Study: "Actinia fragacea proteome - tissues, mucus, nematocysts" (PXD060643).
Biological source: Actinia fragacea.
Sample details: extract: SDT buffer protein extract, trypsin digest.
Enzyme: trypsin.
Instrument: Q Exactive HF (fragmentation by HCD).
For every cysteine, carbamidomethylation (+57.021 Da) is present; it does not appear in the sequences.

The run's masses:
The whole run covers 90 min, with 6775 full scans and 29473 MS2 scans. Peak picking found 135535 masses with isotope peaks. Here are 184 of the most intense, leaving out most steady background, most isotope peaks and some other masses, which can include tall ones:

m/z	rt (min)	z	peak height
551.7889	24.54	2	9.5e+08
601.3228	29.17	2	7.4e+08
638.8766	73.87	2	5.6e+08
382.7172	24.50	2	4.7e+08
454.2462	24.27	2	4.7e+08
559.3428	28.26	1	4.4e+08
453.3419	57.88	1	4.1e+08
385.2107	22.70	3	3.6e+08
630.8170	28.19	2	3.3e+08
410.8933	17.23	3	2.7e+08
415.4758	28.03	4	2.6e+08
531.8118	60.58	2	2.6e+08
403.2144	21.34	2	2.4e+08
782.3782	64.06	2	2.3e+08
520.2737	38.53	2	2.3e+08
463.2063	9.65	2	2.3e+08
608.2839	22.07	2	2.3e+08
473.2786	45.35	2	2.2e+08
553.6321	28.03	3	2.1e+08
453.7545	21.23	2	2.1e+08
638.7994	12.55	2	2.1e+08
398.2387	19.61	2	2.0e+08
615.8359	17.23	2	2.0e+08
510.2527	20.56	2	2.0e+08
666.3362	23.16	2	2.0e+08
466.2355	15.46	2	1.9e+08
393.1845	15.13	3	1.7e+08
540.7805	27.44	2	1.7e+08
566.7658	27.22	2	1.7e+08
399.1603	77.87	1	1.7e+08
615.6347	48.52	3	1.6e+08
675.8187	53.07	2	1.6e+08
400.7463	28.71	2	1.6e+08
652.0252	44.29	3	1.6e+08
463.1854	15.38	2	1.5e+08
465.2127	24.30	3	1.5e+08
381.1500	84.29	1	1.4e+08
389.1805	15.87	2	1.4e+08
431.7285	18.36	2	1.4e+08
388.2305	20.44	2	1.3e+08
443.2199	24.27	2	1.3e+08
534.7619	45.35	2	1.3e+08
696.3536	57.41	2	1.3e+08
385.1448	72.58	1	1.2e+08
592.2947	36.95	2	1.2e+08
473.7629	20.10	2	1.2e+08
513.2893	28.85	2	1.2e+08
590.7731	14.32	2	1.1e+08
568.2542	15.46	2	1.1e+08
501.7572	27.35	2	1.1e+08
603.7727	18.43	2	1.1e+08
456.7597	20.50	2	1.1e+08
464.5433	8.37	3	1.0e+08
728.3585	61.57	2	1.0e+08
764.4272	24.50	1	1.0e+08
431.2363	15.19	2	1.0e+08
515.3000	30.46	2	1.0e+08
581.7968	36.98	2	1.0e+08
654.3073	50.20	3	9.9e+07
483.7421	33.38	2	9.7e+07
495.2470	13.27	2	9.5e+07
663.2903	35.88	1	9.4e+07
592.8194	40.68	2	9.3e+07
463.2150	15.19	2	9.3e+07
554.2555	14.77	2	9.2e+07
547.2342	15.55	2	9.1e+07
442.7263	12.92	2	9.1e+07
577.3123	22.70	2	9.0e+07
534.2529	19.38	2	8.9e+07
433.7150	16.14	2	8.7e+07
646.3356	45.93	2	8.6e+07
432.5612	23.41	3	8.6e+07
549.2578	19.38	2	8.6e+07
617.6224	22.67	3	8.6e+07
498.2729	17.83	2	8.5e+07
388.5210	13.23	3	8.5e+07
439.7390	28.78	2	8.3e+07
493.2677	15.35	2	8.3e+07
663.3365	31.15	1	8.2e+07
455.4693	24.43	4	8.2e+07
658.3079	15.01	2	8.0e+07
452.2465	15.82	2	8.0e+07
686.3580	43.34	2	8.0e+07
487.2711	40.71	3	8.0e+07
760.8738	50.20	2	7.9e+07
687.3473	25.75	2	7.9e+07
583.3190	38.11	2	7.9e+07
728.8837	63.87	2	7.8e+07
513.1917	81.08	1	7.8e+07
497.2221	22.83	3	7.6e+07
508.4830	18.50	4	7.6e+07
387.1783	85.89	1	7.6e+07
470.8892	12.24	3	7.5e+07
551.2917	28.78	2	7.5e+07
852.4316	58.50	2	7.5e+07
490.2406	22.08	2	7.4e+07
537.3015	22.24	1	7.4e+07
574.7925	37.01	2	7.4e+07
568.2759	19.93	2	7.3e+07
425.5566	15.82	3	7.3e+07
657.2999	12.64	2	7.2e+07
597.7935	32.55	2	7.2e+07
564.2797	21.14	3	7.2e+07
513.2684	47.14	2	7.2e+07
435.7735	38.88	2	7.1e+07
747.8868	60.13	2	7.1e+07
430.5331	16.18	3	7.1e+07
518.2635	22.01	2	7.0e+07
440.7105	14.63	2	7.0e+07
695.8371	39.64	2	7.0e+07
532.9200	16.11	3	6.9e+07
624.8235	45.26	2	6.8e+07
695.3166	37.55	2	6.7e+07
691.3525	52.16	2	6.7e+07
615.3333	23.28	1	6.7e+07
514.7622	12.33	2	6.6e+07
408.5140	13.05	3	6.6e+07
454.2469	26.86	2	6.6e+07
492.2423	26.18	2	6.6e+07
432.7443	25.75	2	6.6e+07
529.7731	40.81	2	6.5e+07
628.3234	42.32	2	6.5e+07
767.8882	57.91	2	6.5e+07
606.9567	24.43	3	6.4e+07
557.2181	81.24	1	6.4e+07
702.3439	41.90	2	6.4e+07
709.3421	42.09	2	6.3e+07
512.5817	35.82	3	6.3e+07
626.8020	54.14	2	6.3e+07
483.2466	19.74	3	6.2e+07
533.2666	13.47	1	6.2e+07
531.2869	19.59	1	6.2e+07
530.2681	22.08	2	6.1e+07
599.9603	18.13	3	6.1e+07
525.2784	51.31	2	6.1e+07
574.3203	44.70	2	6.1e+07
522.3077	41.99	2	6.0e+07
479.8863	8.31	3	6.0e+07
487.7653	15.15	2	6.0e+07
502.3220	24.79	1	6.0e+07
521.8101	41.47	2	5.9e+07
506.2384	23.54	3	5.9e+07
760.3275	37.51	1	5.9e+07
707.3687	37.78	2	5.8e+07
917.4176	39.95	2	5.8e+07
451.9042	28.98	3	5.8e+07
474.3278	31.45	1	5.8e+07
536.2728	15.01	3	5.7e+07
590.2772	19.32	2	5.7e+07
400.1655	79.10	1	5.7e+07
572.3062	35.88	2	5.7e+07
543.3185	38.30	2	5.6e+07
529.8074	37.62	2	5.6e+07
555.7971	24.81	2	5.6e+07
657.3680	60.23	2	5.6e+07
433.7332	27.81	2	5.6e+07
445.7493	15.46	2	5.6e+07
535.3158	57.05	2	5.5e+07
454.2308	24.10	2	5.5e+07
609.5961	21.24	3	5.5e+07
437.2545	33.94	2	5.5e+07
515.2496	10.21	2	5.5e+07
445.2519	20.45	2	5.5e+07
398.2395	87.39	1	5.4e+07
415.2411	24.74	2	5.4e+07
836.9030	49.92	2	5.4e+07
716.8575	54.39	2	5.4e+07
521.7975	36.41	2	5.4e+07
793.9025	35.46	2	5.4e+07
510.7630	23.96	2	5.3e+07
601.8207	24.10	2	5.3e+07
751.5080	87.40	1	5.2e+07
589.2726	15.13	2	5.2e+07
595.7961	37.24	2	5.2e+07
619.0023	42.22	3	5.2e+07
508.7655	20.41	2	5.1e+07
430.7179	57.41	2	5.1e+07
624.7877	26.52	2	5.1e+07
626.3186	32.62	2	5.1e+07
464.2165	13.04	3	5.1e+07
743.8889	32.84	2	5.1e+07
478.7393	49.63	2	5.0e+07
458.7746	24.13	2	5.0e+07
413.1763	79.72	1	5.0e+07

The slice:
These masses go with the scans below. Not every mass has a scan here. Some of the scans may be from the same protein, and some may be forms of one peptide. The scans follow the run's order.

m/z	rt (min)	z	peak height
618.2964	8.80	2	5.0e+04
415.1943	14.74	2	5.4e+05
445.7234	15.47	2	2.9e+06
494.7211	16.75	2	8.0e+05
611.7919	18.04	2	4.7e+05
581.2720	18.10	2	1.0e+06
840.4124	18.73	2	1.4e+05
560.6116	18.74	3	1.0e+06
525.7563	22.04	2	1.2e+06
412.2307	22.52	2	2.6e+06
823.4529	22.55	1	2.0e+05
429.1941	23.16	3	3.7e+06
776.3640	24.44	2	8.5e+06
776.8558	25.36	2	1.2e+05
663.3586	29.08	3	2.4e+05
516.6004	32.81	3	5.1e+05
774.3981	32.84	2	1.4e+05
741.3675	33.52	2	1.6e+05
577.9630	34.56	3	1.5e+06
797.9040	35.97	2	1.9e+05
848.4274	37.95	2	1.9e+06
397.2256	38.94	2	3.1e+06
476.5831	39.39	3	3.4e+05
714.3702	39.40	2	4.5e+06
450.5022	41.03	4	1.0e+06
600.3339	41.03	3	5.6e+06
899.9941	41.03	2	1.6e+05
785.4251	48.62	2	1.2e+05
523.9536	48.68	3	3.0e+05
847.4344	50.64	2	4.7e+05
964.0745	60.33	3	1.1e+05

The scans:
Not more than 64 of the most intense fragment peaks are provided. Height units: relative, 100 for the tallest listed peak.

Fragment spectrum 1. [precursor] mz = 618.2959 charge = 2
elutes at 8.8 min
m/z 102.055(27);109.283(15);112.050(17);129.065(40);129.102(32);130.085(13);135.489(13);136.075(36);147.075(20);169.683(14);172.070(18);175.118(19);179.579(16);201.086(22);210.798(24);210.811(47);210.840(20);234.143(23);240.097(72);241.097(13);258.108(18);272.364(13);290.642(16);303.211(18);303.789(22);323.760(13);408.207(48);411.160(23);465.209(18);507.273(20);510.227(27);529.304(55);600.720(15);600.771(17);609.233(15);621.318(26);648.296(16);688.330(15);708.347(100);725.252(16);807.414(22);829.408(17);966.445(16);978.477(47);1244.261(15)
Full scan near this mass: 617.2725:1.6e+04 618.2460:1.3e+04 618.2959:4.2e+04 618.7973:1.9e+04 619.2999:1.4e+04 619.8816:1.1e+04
Possible sequences:
1) EQGNVSNVSSSK (confidence 0.99)
Assigned peaks: {"a1": 102.06, "y1-H2O": 129.10, "y1-NH3": 130.09, "internal-GN": 172.07, "y2": 234.14, "b2-H2O": 240.10, "b2": 258.11, "y4": 408.21, "b4-H2O": 411.16, "y5": 507.27, "b5-H2O": 510.23, "y6": 621.32, "y7": 708.35, "y8": 807.41, "y10": 978.48}

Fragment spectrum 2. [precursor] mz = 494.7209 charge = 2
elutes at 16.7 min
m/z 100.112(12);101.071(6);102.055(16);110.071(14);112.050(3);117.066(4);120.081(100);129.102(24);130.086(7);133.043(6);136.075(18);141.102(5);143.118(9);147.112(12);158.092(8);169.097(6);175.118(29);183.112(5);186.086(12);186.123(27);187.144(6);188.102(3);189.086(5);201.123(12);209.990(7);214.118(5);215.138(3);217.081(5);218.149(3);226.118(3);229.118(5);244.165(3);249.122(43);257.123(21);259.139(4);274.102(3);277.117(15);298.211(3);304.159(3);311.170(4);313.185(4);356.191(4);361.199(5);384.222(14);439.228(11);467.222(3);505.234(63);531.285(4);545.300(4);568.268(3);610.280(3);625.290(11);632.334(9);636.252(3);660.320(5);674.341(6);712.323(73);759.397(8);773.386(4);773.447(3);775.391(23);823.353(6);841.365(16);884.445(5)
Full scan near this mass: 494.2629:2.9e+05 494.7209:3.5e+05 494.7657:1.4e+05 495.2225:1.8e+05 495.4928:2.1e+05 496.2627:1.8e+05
Possible sequences:
1) FESGEYTR (confidence 0.99)
Assigned peaks: {"imm E": 102.06, "imm F": 120.08, "imm Y": 136.08, "y1-NH3": 158.09, "y1": 175.12, "internal-ES-CO": 189.09, "internal-ES": 217.08, "a2": 249.12, "y2-NH3": 259.14, "internal-ESG": 274.10, "b2": 277.12, "y3": 439.23, "y4": 568.27, "y5": 625.29, "y6": 712.32, "y7-H2O": 823.35, "y7": 841.37}

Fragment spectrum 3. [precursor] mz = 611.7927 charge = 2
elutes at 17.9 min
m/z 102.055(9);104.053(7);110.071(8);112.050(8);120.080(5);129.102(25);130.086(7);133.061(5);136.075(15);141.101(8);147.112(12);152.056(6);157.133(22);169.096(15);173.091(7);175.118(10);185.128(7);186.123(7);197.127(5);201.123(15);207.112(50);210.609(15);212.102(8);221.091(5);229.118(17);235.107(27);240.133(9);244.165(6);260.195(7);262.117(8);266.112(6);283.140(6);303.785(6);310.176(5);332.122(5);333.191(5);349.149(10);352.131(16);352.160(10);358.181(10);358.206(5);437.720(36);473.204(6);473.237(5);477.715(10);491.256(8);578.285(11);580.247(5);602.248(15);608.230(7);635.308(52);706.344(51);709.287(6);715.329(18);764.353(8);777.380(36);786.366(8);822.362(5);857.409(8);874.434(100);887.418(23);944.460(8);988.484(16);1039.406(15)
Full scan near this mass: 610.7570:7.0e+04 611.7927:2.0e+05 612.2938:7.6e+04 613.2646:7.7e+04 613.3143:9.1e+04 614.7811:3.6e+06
Possible sequences:
1) SFNPAAGSSSAAR (confidence 0.99)
Assigned peaks: {"imm F": 120.08, "internal-PA-CO": 141.10, "internal-PA": 169.10, "y1": 175.12, "a2": 207.11, "internal-NP": 212.10, "b2": 235.11, "internal-PAA": 240.13, "internal-FN": 262.12, "internal-NPA": 283.14, "b3-NH3": 332.12, "b3": 349.15, "y10(2+)": 437.72, "y5": 491.26, "y6": 578.29, "y7": 635.31, "y8": 706.34, "y9": 777.38, "y10-NH3": 857.41, "y10": 874.43, "y11": 988.48}

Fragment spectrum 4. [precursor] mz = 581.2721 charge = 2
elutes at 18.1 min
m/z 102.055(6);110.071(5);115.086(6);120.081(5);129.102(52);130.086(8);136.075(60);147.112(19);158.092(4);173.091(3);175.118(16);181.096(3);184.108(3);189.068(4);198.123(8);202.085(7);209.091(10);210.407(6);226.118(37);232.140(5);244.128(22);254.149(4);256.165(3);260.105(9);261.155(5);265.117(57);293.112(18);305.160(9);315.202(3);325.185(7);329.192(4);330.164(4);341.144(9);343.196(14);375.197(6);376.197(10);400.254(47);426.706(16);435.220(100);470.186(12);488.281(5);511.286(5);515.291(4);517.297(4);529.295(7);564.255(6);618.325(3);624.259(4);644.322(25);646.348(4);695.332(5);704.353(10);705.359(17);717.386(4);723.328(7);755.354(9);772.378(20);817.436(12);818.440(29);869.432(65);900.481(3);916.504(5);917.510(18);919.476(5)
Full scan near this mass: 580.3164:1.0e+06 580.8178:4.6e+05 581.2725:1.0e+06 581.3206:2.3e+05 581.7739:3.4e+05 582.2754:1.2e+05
Possible sequences:
1) YEPQDEPGVK (confidence 0.99)
Assigned peaks: {"imm E": 102.06, "y1-H2O": 129.10, "y1-NH3": 130.09, "imm Y": 136.08, "y1": 147.11, "internal-PQ-CO": 198.12, "internal-PQ": 226.12, "internal-PGV": 254.15, "a2": 265.12, "b2": 293.11, "internal-PQD": 341.14, "y4": 400.25, "y8-NH3(2+)": 426.71, "y8(2+)": 435.22, "internal-EPQD": 470.19, "y5-H2O": 511.29, "y5": 529.30, "internal-PQDEPG": 624.26, "y6": 644.32, "y7-NH3": 755.35, "y7": 772.38, "y8": 869.43}
Another precursor seems to contribute: DKVISELNNK, charge 2, m/z 580.32; its peaks: b2 244.13, y2 261.16, b3 343.20, y3 375.20, y4 488.28, y6 704.35, y7 817.44, y8 916.50

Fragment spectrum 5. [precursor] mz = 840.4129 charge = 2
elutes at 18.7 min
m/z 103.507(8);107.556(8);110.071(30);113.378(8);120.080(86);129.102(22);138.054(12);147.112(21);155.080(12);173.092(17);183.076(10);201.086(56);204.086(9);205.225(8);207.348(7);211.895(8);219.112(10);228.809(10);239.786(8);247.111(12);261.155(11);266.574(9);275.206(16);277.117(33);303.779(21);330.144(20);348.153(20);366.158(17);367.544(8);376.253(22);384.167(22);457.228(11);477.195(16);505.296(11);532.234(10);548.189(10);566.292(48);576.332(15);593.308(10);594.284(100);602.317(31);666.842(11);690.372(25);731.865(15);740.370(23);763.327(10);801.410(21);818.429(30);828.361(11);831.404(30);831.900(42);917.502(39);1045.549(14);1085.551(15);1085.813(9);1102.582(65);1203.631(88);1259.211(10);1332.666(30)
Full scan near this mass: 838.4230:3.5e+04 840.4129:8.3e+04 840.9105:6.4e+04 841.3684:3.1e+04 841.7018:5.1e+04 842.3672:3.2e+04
Possible sequences:
1) EAFETGQVQNAETKK (confidence 0.99)
Assigned peaks: {"imm F": 120.08, "y1-H2O": 129.10, "y1": 147.11, "a2": 173.09, "b2-H2O": 183.08, "b2": 201.09, "internal-AF": 219.11, "y2": 275.21, "internal-FE": 277.12, "b3-H2O": 330.14, "b3": 348.15, "y3": 376.25, "b4": 477.20, "y4": 505.30, "y5": 576.33, "y11-H2O(2+)": 593.31, "y11(2+)": 602.32, "y12(2+)": 666.84, "y6": 690.37, "y13-NH3(2+)": 731.87, "y13(2+)": 740.37, "b7": 763.33, "y7-NH3": 801.41, "y7": 818.43, "precursor-H2O(2+)": 831.40, "precursor-NH3(2+)": 831.90, "y8": 917.50, "y9": 1045.55, "y10-NH3": 1085.55, "y10": 1102.58, "y11": 1203.63, "y12": 1332.67}

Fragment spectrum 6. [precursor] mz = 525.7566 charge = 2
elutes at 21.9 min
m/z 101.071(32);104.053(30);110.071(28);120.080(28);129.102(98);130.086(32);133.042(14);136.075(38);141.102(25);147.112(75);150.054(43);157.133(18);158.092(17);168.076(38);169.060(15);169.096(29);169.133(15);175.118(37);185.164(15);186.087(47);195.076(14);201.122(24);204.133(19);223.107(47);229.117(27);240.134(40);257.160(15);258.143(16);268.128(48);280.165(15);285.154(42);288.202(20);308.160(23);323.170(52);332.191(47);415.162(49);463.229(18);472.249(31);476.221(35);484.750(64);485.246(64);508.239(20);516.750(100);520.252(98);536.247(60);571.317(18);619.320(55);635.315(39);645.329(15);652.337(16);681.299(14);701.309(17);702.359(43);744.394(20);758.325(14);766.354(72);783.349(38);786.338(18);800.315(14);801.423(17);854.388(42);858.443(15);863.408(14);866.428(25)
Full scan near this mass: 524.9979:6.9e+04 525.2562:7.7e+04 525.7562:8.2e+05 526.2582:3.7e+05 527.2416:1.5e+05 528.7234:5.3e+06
Possible sequences:
1) VPAFETSDGK (confidence 0.99)
Assigned peaks: {"imm F": 120.08, "y1-H2O": 129.10, "y1-NH3": 130.09, "y1": 147.11, "a2": 169.13, "y2": 204.13, "y9(2+)": 476.22, "precursor-H2O(2+)": 516.75, "b6": 645.33, "y7": 783.35, "y8": 854.39}

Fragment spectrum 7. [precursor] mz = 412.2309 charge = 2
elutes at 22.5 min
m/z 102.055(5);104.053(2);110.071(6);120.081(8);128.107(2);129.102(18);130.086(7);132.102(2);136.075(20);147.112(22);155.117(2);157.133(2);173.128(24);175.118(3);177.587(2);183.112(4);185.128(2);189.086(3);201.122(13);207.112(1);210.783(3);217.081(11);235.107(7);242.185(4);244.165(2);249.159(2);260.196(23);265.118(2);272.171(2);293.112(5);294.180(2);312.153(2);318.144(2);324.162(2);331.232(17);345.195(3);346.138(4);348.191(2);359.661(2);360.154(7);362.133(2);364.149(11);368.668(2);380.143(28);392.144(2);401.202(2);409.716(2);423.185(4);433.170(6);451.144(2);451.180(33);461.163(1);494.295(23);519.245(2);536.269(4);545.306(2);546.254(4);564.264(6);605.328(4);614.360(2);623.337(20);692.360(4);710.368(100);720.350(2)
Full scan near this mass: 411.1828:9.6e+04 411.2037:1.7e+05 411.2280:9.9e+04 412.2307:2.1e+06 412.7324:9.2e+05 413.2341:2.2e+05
Possible sequences:
1) ISEYALK (confidence 0.99)
Assigned peaks: {"imm E": 102.06, "y1-H2O": 129.10, "y1-NH3": 130.09, "imm Y": 136.08, "y1": 147.11, "internal-AL-CO": 157.13, "a2": 173.13, "b2-H2O": 183.11, "internal-AL": 185.13, "internal-SE-CO": 189.09, "b2": 201.12, "internal-YA-CO": 207.11, "internal-SE": 217.08, "internal-YA": 235.11, "y2-H2O": 242.19, "y2": 260.20, "internal-EY-CO": 265.12, "internal-EY": 293.11, "b3-H2O": 312.15, "y3": 331.23, "internal-EYA-H2O": 346.14, "internal-YAL": 348.19, "internal-SEY-H2O": 362.13, "internal-EYA": 364.15, "internal-SEY": 380.14, "internal-SEYA": 451.18, "y4": 494.30, "a5": 536.27, "b5-H2O": 546.25, "b5": 564.26, "y5-H2O": 605.33, "y5": 623.34, "y6-H2O": 692.36, "y6": 710.37}

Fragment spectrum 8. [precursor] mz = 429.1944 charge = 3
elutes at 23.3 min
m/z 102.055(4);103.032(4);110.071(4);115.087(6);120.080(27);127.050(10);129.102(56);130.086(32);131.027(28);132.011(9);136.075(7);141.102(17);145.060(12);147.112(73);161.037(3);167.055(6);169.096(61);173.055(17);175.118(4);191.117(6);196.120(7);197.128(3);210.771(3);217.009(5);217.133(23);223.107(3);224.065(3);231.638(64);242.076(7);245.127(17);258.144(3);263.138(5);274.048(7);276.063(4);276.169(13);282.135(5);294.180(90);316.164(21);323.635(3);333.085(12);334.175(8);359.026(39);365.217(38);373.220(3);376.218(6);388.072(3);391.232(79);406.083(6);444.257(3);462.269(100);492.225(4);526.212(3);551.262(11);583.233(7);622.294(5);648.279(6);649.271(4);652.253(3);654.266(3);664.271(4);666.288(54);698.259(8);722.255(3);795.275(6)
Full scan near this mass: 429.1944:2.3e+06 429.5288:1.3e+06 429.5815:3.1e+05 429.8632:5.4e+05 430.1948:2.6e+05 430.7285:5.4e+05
Possible sequences:
1) KVYCNEDTEK (confidence 0.45)
2) none of these (confidence 0.55)
Assigned peaks: {"imm E": 102.06, "y1-H2O": 129.10, "y1-NH3": 130.09, "imm Y": 136.08, "y1": 147.11, "b3(2+)": 196.12, "y2-H2O": 258.14, "b3-H2O": 373.22, "b3": 391.23, "y4": 492.23, "b4": 551.26, "b5-NH3": 648.28}

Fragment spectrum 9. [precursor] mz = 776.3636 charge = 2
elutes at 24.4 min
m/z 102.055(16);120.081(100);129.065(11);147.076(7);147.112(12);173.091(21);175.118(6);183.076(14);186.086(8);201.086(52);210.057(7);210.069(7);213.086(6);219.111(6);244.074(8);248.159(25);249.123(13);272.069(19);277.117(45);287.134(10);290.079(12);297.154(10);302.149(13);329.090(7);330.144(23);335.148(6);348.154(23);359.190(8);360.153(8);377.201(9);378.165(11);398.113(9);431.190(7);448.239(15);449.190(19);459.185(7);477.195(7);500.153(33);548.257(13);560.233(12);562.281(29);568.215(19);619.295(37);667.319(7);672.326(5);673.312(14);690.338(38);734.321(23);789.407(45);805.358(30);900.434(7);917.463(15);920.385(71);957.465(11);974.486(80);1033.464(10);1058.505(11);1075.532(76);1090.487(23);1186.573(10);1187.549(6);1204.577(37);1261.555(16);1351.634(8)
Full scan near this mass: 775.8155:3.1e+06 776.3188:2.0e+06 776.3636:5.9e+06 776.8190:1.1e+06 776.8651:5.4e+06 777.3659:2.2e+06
Relative to scan 5, this peptide measures about 128.10 Da lighter. Recurring here: scan 5's b2, b3, b4 and y1. Shifted by that mass: scan 5's y3 to 248.16 (y2 here), y4 to 377.20 (y3 here), y5 to 448.24 (y4 here), y6 to 562.28 (y5 here), y7 to 690.34 (y6 here).
Possible sequences:
1) EAFETGQVQNAETK (confidence 0.99)
Assigned peaks: {"a1": 102.06, "imm F": 120.08, "y1": 147.11, "a2": 173.09, "b2-H2O": 183.08, "internal-GQ": 186.09, "b2": 201.09, "internal-AF": 219.11, "y2": 248.16, "internal-FE-CO": 249.12, "internal-FE": 277.12, "internal-TGQ": 287.13, "b3-H2O": 330.14, "b3": 348.15, "y3-H2O": 359.19, "internal-FET-H2O": 360.15, "y3": 377.20, "internal-FET": 378.17, "y4": 448.24, "b4-H2O": 459.19, "b4": 477.20, "b5-H2O": 560.23, "y5": 562.28, "y12-H2O(2+)": 667.32, "y6-H2O": 672.33, "y6-NH3": 673.31, "y6": 690.34, "y7": 789.41, "y8-NH3": 900.43, "y8": 917.46, "y9-NH3": 957.47, "y9": 974.49, "y10-NH3": 1058.51, "y10": 1075.53, "y11-H2O": 1186.57, "y11-NH3": 1187.55, "y11": 1204.58, "y12": 1351.63}
Another precursor seems to contribute: ECGNGIDADAVNCR, charge 2, m/z 775.81; its peaks: y1 175.12, b2 290.08, y2 335.15, y3 449.19, y4 548.26, y5 619.30, y6 734.32, y7 805.36, y8 920.39, y9 1033.46, y10 1090.49, y12 1261.56

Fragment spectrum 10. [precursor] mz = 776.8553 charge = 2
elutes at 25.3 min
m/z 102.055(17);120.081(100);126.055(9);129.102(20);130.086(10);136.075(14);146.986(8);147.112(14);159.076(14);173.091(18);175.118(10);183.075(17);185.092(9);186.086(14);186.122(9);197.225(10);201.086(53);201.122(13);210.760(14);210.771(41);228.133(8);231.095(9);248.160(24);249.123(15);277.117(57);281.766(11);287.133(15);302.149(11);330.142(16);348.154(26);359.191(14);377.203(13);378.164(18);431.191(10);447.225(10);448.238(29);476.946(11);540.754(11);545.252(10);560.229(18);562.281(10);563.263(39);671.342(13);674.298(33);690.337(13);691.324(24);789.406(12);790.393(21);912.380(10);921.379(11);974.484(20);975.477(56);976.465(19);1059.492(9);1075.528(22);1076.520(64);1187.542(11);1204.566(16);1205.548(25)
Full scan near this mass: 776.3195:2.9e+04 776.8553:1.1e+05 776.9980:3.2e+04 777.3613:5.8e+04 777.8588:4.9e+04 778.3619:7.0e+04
Against scan 9, the neutral mass is about 0.98 Da heavier. Recurring here: that scan's b2, b3, y1, y2, y3 and y4. Moved by the same mass: that scan's y5 to 563.26, y6 to 691.32, y7 to 790.39, y9 to 975.48, y10 to 1076.52.
Possible sequences:
1) EAFETGQVQN[+0.9840]AETK (confidence 0.80)
2) EAFETGQVQ[+0.9840]NAETK (confidence 0.20)
Assigned peaks (best match): {"a1": 102.06, "imm F": 120.08, "y1-H2O": 129.10, "y1-NH3": 130.09, "y1": 147.11, "internal-TG": 159.08, "a2": 173.09, "b2-H2O": 183.08, "internal-GQ": 186.09, "b2": 201.09, "internal-QV": 228.13, "internal-ET": 231.10, "y2": 248.16, "internal-FE-CO": 249.12, "internal-FE": 277.12, "internal-TGQ": 287.13, "b3-H2O": 330.14, "b3": 348.15, "y3-H2O": 359.19, "y3": 377.20, "internal-FET": 378.16, "y4": 448.24, "y5-H2O": 545.25, "b5-H2O": 560.23, "y5": 563.26, "y6-NH3": 674.30, "y6": 691.32, "y7": 790.39, "y9": 975.48, "y10-NH3": 1059.49, "y10": 1076.52, "y11-H2O": 1187.54, "y11": 1205.55}

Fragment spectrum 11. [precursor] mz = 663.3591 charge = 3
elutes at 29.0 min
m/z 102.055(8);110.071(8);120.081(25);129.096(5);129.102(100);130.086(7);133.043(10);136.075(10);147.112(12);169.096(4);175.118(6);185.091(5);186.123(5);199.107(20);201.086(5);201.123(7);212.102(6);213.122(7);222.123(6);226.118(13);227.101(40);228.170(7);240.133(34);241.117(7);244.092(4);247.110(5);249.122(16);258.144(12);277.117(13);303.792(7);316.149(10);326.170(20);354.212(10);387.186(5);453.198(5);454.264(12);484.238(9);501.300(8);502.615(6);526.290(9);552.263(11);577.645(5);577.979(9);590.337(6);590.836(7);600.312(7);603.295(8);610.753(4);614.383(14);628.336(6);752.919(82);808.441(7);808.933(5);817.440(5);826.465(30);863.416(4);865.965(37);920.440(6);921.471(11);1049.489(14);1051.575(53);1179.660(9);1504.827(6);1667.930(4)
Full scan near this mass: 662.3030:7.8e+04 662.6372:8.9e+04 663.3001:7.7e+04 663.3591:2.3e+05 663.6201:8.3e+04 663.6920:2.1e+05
Possible sequences: no reliable match

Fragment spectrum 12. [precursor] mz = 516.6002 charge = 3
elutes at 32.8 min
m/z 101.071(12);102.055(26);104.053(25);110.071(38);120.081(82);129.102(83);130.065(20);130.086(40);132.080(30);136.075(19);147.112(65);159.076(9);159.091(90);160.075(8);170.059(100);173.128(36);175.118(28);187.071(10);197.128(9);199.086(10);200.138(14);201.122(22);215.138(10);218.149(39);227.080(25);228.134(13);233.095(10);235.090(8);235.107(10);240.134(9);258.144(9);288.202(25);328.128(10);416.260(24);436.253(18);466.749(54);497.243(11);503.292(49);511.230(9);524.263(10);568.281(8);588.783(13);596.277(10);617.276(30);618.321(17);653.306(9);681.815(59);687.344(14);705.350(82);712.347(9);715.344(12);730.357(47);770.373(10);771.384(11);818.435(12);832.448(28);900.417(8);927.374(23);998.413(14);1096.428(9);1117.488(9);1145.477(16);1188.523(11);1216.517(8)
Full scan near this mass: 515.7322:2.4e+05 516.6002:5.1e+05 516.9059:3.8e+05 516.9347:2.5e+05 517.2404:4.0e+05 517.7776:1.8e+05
Possible sequences:
1) KETEEILSDSGLAR (confidence 0.99)
Assigned peaks: {"imm E": 102.06, "y1": 175.12, "b2-H2O": 240.13, "b2": 258.14, "y4": 416.26, "y5": 503.29, "b5": 617.28, "y6": 618.32, "b13(2+)": 687.34, "y7": 705.35, "b6-H2O": 712.35, "b6": 730.36, "y8": 818.44}

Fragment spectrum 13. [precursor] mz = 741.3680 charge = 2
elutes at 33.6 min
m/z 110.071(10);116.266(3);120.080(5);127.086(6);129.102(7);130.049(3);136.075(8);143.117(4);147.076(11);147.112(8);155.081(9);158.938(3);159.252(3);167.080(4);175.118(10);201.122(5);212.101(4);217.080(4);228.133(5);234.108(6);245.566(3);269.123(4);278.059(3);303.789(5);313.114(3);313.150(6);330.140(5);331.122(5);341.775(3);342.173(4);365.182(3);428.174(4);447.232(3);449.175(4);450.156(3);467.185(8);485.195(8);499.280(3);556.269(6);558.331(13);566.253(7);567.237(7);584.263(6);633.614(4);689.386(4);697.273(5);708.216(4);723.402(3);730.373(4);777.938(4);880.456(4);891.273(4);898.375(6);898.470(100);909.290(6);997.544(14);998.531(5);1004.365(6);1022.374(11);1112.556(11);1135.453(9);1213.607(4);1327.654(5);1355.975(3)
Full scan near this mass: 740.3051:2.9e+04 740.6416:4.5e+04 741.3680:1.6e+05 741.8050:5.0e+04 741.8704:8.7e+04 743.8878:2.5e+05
Possible sequences:
1) GPNTDVPAGDIGVGGR (confidence 0.99)
Assigned peaks: {"a2": 127.09, "b2": 155.08, "y1": 175.12, "internal-PN": 212.10, "internal-TD": 217.08, "b3": 269.12, "internal-NTD-H2O": 313.11, "internal-PNT": 313.15, "internal-NTD": 331.12, "internal-PNTD": 428.17, "b5-H2O": 467.19, "b5": 485.20, "a6": 556.27, "y6": 558.33, "b6-H2O": 566.25, "b6-NH3": 567.24, "b6": 584.26, "y8": 730.37, "y10-H2O": 880.46, "y10": 898.47, "y11": 997.54, "y12": 1112.56, "y13": 1213.61, "y14": 1327.65}

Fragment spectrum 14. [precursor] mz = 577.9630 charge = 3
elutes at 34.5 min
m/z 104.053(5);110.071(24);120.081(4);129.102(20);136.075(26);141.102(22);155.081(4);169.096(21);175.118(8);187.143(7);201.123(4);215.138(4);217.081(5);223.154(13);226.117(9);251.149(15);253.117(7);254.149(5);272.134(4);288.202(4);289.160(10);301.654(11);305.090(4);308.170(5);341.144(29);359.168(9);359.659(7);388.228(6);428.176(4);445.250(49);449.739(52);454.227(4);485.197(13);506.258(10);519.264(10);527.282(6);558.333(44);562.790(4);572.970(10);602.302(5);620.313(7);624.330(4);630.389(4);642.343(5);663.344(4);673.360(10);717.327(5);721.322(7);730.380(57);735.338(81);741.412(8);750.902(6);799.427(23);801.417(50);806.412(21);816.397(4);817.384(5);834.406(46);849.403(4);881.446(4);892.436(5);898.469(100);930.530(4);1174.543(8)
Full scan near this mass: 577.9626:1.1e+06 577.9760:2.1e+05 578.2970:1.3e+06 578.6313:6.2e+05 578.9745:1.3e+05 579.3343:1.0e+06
Against scan 13, this peptide measures about 250.15 Da heavier. Recurring here: that scan's y1, y6, y8 and y10. Moved by the same mass: that scan's b3 to 519.26 (b5 here), b5 to 735.34 (b7 here), b6 to 834.41 (b8 here).
Possible sequences:
1) HIGPNTDVPAGDIGVGGR (confidence 0.99)
Assigned peaks: {"imm H": 110.07, "internal-PA-CO": 141.10, "internal-GP": 155.08, "internal-PA": 169.10, "y1": 175.12, "internal-TD": 217.08, "a2": 223.15, "internal-PAG": 226.12, "b2": 251.15, "y3-NH3": 272.13, "y3": 289.16, "b6-H2O(2+)": 301.65, "b3": 308.17, "internal-PAGD": 341.14, "b7-H2O(2+)": 359.17, "b7-NH3(2+)": 359.66, "y4": 388.23, "internal-PNTD": 428.18, "y5": 445.25, "y10(2+)": 449.74, "internal-PAGDI": 454.23, "b5": 519.26, "y6": 558.33, "b6-H2O": 602.30, "b6": 620.31, "y7": 673.36, "b7-H2O": 717.33, "y8": 730.38, "b7": 735.34, "y9": 801.42, "a8": 806.41, "b8-H2O": 816.40, "b8-NH3": 817.38, "b8": 834.41, "y10-NH3": 881.45, "y10": 898.47, "b12": 1174.54}

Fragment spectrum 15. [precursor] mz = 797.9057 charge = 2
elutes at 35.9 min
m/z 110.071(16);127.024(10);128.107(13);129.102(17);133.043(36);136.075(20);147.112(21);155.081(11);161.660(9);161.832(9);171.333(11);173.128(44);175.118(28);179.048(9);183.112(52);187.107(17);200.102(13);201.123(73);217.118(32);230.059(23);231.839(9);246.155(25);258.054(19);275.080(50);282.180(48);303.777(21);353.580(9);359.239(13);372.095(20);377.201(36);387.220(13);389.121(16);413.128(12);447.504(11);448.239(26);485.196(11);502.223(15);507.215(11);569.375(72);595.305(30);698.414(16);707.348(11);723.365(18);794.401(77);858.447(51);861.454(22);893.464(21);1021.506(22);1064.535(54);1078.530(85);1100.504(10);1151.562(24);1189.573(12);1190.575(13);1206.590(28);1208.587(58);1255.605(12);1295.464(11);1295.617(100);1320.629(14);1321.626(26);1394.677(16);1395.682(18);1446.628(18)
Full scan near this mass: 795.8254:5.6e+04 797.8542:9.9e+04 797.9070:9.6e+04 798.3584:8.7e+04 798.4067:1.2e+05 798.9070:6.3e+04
Possible sequences:
1) VTVSGSGNVAQFATEK (confidence 0.99)
Assigned peaks: {"y1-H2O": 129.10, "y1": 147.11, "a2": 173.13, "b2-H2O": 183.11, "internal-VS": 187.11, "internal-AQ": 200.10, "b2": 201.12, "b3-H2O": 282.18, "y3": 377.20, "b4": 387.22, "y4": 448.24, "y5": 595.31, "y6": 723.37, "y7": 794.40, "y8": 893.46, "y10": 1064.54, "y11": 1151.56, "y12-H2O": 1190.58, "y12": 1208.59, "y13": 1295.62, "y14": 1394.68, "y14 isotope": 1395.68}

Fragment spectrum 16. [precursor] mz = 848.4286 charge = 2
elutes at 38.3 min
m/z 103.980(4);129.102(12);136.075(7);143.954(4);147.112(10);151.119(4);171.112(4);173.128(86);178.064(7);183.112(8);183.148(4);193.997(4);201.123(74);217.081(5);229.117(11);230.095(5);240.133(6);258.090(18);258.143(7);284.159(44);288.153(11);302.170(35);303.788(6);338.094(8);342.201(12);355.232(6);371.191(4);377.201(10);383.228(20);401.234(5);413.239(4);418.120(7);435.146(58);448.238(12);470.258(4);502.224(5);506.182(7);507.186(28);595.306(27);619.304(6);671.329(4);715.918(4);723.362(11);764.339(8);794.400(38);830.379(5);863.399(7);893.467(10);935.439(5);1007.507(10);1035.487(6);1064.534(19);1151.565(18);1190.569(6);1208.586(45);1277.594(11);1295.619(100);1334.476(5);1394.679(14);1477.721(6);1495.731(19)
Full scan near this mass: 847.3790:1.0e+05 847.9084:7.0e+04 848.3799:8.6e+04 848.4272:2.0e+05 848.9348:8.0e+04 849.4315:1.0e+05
Against scan 15, this peptide measures about 101.05 Da heavier. Shared peaks include that scan's y6, y7, y8, y10, y11, y12, y13 and y14. Shifted by that mass: that scan's b2 to 302.17 (b3 here).
Possible sequences:
1) TVTVSGSGNVAQFATEK (confidence 0.99)
Assigned peaks: {"y1-H2O": 129.10, "y1": 147.11, "internal-VA": 171.11, "a2": 173.13, "b2-H2O": 183.11, "b2": 201.12, "y2-H2O": 258.14, "b3-H2O": 284.16, "internal-TVS": 288.15, "b3": 302.17, "y3": 377.20, "b4-H2O": 383.23, "b4": 401.23, "y4": 448.24, "b5-H2O": 470.26, "y5": 595.31, "b8-H2O": 671.33, "y6": 723.36, "y7": 794.40, "y8": 893.47, "y9": 1007.51, "y10": 1064.53, "y11": 1151.57, "y12-H2O": 1190.57, "y12": 1208.59, "y13-H2O": 1277.59, "y13": 1295.62, "y14": 1394.68, "y15-H2O": 1477.72, "y15": 1495.73}

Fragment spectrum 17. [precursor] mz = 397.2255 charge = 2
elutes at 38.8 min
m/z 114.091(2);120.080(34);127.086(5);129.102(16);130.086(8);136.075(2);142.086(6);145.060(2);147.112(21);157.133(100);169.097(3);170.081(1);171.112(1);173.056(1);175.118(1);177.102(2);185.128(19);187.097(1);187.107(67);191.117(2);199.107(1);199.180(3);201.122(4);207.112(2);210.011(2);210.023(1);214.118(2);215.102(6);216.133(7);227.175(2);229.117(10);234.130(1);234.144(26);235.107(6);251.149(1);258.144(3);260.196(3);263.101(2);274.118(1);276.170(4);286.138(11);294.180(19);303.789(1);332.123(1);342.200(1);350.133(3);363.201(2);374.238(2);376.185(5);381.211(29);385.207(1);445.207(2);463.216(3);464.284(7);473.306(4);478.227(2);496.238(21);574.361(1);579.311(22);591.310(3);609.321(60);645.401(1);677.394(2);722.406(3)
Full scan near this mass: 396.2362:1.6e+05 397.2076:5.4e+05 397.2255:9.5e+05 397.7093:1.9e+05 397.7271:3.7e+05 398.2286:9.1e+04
Possible sequences:
1) ALIDSFK (confidence 0.99)
Assigned peaks: {"imm F": 120.08, "y1-H2O": 129.10, "y1-NH3": 130.09, "y1": 147.11, "a2": 157.13, "b2": 185.13, "internal-LI-CO": 199.18, "internal-ID-CO": 201.12, "internal-SF-CO": 207.11, "internal-LI": 227.18, "internal-ID": 229.12, "internal-SF": 235.11, "y2-H2O": 276.17, "y2": 294.18, "internal-DSF-H2O": 332.12, "internal-LID": 342.20, "internal-DSF": 350.13, "y3-H2O": 363.20, "y3": 381.21, "internal-IDSF": 463.22, "y4-H2O": 478.23, "y4": 496.24, "y5-H2O": 591.31, "y5": 609.32, "y6": 722.41}

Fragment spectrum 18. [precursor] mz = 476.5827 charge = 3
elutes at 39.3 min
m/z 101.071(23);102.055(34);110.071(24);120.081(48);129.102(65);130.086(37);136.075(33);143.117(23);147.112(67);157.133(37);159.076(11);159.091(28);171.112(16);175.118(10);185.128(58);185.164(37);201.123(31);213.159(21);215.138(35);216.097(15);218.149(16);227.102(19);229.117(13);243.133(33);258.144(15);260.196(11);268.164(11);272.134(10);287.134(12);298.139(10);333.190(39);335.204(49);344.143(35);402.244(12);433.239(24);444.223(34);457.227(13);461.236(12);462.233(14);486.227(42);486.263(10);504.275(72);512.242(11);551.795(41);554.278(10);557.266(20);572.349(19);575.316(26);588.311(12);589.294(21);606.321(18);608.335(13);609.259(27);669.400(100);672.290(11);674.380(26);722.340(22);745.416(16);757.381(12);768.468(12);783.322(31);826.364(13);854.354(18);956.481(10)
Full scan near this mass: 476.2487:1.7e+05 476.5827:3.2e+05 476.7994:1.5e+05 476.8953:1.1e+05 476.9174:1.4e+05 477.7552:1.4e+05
Possible sequences:
1) IDDLPEAGIASQAK (confidence 0.99)
Assigned peaks: {"imm Q": 101.07, "imm E": 102.06, "y1-H2O": 129.10, "y1-NH3": 130.09, "y1": 147.11, "a2": 201.12, "y2": 218.15, "b2": 229.12, "internal-ASQ": 287.13, "internal-PEA": 298.14, "b3": 344.14, "y4": 433.24, "b4": 457.23, "y10(2+)": 486.26, "y5": 504.28, "b5": 554.28, "y7": 674.38, "y8": 745.42}

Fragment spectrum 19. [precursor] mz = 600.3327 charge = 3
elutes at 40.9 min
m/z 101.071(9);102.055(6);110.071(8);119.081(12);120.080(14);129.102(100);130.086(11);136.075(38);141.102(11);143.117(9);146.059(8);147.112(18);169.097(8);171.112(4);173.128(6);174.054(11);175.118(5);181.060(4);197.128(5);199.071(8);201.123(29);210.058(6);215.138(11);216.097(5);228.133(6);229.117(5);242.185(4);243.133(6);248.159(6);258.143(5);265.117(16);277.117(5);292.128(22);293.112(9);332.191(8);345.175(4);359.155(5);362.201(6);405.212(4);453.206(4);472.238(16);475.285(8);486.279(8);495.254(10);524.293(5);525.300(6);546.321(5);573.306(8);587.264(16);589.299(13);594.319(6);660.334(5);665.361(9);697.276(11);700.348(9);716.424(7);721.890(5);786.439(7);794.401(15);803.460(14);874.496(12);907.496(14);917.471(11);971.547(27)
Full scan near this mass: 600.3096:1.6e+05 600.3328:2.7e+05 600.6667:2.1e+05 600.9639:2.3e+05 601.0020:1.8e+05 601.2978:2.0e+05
Possible sequences:
1) DLKDDIKPASGLALNTK (confidence 0.99)
Assigned peaks: {"y1-H2O": 129.10, "y1-NH3": 130.09, "y1": 147.11, "a2": 201.12, "internal-ASG": 216.10, "b2": 229.12, "y2": 248.16, "internal-SGL": 258.14, "y3-NH3": 345.18, "internal-KDD": 359.16, "y3": 362.20, "b4": 472.24, "y4": 475.29, "y10(2+)": 486.28, "y15(3+)": 524.29, "y5": 546.32, "b5": 587.26, "b6": 700.35, "y7": 716.42, "y14(2+)": 721.89, "y8-NH3": 786.44, "y8": 803.46, "y9": 874.50, "y10": 971.55}

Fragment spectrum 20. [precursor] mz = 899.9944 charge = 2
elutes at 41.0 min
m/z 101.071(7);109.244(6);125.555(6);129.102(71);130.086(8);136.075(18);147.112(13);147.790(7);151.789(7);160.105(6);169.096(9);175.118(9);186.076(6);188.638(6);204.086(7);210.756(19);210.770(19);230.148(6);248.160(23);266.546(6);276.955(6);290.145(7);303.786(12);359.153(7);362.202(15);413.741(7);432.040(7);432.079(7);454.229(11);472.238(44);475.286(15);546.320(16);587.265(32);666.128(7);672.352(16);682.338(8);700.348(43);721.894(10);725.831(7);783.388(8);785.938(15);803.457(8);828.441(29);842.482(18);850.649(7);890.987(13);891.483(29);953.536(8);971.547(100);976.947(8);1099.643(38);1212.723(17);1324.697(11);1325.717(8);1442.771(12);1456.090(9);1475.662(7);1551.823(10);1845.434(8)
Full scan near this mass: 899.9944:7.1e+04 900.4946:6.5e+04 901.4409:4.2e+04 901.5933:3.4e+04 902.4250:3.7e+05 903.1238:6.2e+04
The same neutral mass as scan 19, at another charge and at about the same time. The peaks in common include scan 19's y1, y2, y3, y4, y5, y8, y10 and y14(2+).
Possible sequences:
1) DLKDDIKPASGLALNTK (confidence 0.99)
Assigned peaks: {"y1-H2O": 129.10, "y1-NH3": 130.09, "y1": 147.11, "internal-PA": 169.10, "y2-H2O": 230.15, "y2": 248.16, "internal-KDD": 359.15, "y3": 362.20, "b4-H2O": 454.23, "b4": 472.24, "y4": 475.29, "y5": 546.32, "b5": 587.27, "a6": 672.35, "b6-H2O": 682.34, "b6": 700.35, "y14(2+)": 721.89, "y15(2+)": 785.94, "y8": 803.46, "b7": 828.44, "y16(2+)": 842.48, "precursor-H2O(2+)": 890.99, "precursor-NH3(2+)": 891.48, "y10-H2O": 953.54, "y10": 971.55, "y11": 1099.64, "y12": 1212.72, "b13": 1324.70, "y14": 1442.77, "b15": 1551.82}

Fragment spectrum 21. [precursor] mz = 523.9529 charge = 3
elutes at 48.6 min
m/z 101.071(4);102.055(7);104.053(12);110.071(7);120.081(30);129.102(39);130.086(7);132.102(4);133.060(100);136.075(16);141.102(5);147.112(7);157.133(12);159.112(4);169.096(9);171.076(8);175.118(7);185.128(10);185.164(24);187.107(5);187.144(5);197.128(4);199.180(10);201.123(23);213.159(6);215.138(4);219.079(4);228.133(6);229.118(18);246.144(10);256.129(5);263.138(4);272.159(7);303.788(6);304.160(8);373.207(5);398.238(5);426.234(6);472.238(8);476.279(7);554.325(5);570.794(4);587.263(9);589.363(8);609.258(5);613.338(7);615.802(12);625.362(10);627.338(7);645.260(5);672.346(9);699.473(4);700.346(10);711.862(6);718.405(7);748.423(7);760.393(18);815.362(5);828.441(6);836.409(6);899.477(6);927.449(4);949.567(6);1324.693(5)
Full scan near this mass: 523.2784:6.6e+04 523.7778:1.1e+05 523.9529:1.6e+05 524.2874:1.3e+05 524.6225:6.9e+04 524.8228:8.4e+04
Compared with scan 20, the neutral mass is about 229.14 Da lighter. Shared peaks include scan 20's b4, b5, b6, b7 and b13. Moved by the same mass: scan 20's y3 to 133.06 (y1 here), y4 to 246.14 (y2 here).
Possible sequences:
1) DLKDDIKPASGLALN (confidence 0.99)
Assigned peaks: {"y1": 133.06, "a2": 201.12, "y2-H2O": 228.13, "b2": 229.12, "y2": 246.14, "internal-PAS": 256.13, "internal-PASGL": 426.23, "b4": 472.24, "b11(2+)": 570.79, "b5": 587.26, "b12(2+)": 627.34, "b6": 700.35, "b7": 828.44, "b13": 1324.69}

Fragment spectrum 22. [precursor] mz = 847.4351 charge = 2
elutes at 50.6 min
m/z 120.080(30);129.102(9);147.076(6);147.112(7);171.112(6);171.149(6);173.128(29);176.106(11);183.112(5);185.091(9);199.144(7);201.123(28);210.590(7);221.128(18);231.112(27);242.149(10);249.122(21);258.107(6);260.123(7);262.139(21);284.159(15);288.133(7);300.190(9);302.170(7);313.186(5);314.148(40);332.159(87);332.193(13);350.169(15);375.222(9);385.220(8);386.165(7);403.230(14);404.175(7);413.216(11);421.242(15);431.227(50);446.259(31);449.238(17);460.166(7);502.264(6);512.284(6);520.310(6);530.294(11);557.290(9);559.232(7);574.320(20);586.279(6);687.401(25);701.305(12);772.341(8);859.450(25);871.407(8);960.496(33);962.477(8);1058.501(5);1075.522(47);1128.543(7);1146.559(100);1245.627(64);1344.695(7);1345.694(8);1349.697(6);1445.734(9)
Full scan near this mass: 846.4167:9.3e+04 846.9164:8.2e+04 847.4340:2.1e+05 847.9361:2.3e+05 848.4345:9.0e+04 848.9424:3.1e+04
Possible sequences:
1) FTTVVADTGDIQAIDK (confidence 0.99)
Assigned peaks: {"imm F": 120.08, "y1-H2O": 129.10, "y1": 147.11, "internal-VA": 171.11, "internal-VV-CO": 171.15, "internal-TV-CO": 173.13, "internal-TV-H2O": 183.11, "internal-VV": 199.14, "internal-TV": 201.12, "a2": 221.13, "b2-H2O": 231.11, "internal-IQ": 242.15, "b2": 249.12, "y2": 262.14, "internal-TTV-H2O": 284.16, "internal-TVV": 300.19, "internal-TTV": 302.17, "internal-IQA": 313.19, "b3-H2O": 332.16, "b3": 350.17, "y3": 375.22, "a4": 421.24, "b4-H2O": 431.23, "y4": 446.26, "b4": 449.24, "b5-H2O": 530.29, "y5-NH3": 557.29, "y5": 574.32, "y6": 687.40, "y8": 859.45, "y9": 960.50, "y10-NH3": 1058.50, "y10": 1075.52, "y11-H2O": 1128.54, "y11": 1146.56, "y12": 1245.63, "y13": 1344.70, "y13 isotope": 1345.69, "y14": 1445.73}

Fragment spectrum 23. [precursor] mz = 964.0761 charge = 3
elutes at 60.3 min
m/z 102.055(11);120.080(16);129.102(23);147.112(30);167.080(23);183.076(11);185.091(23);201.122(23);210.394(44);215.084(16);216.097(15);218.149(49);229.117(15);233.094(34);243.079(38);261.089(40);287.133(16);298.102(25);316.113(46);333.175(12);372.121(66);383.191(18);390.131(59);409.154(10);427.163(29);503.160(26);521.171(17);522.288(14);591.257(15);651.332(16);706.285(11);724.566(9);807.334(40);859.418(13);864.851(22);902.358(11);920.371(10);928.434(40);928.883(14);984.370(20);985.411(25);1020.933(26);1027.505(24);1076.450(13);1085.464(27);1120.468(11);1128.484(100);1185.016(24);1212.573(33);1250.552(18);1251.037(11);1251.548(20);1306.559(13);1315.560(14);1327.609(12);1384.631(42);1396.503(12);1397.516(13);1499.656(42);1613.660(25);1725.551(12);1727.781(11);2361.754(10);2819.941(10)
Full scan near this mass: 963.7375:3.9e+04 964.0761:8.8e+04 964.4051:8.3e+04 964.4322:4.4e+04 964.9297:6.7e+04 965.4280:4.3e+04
Possible sequences:
1) EMEMISQALQN[+0.9840]PNRFDYDDEEDAK via the M+1 peak (confidence 0.90)
Assigned peaks: {"a1": 102.06, "imm F": 120.08, "y1-H2O": 129.10, "y1": 147.11, "y2-NH3": 201.12, "internal-SQ": 216.10, "y2": 218.15, "a2": 233.09, "b2-H2O": 243.08, "b2": 261.09, "internal-SQA": 287.13, "internal-EDA-H2O": 298.10, "internal-EDA": 316.11, "y3": 333.18, "b3-H2O": 372.12, "b3": 390.13, "b4-H2O": 503.16, "b4": 521.17, "y5": 591.26, "y6": 706.29, "y13(2+)": 807.33, "y14(2+)": 864.85, "b8-H2O": 902.36, "b8": 920.37, "y15(2+)": 928.88, "y8": 984.37, "y16(2+)": 985.41, "y17(2+)": 1020.93, "y18-NH3(2+)": 1076.45, "y19(2+)": 1128.48, "y20(2+)": 1185.02, "y21(2+)": 1250.55, "y22-NH3(2+)": 1306.56, "y13": 1613.66}

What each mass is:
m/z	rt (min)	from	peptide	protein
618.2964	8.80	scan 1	EQGNVSNVSSSK	Uncharacterized protein LOC116287130 isoform X1 (A0A6P8HAV6)
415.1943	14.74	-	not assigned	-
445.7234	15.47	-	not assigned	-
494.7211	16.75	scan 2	FESGEYTR	Uncharacterized protein LOC116287130 isoform X1 (A0A6P8HAV6)
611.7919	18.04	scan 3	SFNPAAGSSSAAR	Uncharacterized protein LOC116287130 isoform X1 (A0A6P8HAV6)
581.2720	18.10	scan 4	YEPQDEPGVK	Transaldolase (A0A6P8IA19)
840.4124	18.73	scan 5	EAFETGQVQNAETKK	Uncharacterized protein LOC116287130 isoform X1 (A0A6P8HAV6)
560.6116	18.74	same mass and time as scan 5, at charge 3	EAFETGQVQNAETKK	Uncharacterized protein LOC116287130 isoform X1 (A0A6P8HAV6)
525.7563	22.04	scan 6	VPAFETSDGK	Elongation factor 1-gamma (A0A6P8HTP2)
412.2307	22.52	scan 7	ISEYALK	Glutamate dehydrogenase (A0A6P8IH17)
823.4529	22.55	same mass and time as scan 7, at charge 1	ISEYALK	Glutamate dehydrogenase (A0A6P8IH17)
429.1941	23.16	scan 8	KVYCNEDTEK (only a guess)	Elongation factor 1-gamma (A0A6P8HTP2), if the peptide is right
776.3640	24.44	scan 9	EAFETGQVQNAETK	Uncharacterized protein LOC116287130 isoform X1 (A0A6P8HAV6)
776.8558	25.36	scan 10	EAFETGQVQN[+0.9840]AETK (site uncertain)	Uncharacterized protein LOC116287130 isoform X1 (A0A6P8HAV6)
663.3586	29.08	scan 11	not assigned	-
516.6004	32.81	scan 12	KETEEILSDSGLAR	Uncharacterized protein LOC116287130 isoform X1 (A0A6P8HAV6)
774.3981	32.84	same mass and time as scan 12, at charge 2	KETEEILSDSGLAR	Uncharacterized protein LOC116287130 isoform X1 (A0A6P8HAV6)
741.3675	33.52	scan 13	GPNTDVPAGDIGVGGR	Glutamate dehydrogenase (A0A6P8IH17)
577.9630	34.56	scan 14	HIGPNTDVPAGDIGVGGR	Glutamate dehydrogenase (A0A6P8IH17)
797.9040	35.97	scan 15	VTVSGSGNVAQFATEK	Glutamate dehydrogenase (A0A6P8IH17)
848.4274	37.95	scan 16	TVTVSGSGNVAQFATEK	Glutamate dehydrogenase (A0A6P8IH17)
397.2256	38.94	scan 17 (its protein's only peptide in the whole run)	ALIDSFK	Vesicular inhibitory amino acid transporter-like (A0A6P8IMQ4) (rests on one peptide)
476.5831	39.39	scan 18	IDDLPEAGIASQAK	Uncharacterized protein LOC116287130 isoform X1 (A0A6P8HAV6)
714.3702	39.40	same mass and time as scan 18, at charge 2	IDDLPEAGIASQAK	Uncharacterized protein LOC116287130 isoform X1 (A0A6P8HAV6)
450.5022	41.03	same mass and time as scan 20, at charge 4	DLKDDIKPASGLALNTK	Uncharacterized protein LOC116287130 isoform X1 (A0A6P8HAV6)
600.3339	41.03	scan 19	DLKDDIKPASGLALNTK	Uncharacterized protein LOC116287130 isoform X1 (A0A6P8HAV6)
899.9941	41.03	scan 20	DLKDDIKPASGLALNTK	Uncharacterized protein LOC116287130 isoform X1 (A0A6P8HAV6)
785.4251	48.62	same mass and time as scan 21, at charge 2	DLKDDIKPASGLALN	Uncharacterized protein LOC116287130 isoform X1 (A0A6P8HAV6)
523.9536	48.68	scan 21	DLKDDIKPASGLALN	Uncharacterized protein LOC116287130 isoform X1 (A0A6P8HAV6)
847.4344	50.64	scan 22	FTTVVADTGDIQAIDK	Transaldolase (A0A6P8IA19)
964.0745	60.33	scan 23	EMEMISQALQN[+0.9840]PNRFDYDDEEDAK via the M+1 peak	Uncharacterized protein LOC116287130 isoform X1 (A0A6P8HAV6)

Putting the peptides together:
- Scans 1, 2, 3, 5, 9, 10, 12, 18, 19, 20, 21 and 23: 10 peptides of Uncharacterized protein LOC116287130 isoform X1 (LOC116287130, A0A6P8HAV6, Actinia tenebrosa). These scans cover residues 113-126, 158-189, 193-204, 292-299, 308-320, 335-348 and 404-427 of its 892 residues.
- Scans 4 and 22: 2 peptides of Transaldolase (LOC116300238, A0A6P8IA19, Actinia tenebrosa). These scans cover residues 11-26 and 195-204 of its 322 residues.
- Scans 7, 13, 14, 15 and 16: 5 peptides of Glutamate dehydrogenase (LOC116301251, A0A6P8IH17, Actinia tenebrosa). These scans cover residues 198-215, 275-291 and 334-340 of its 490 residues.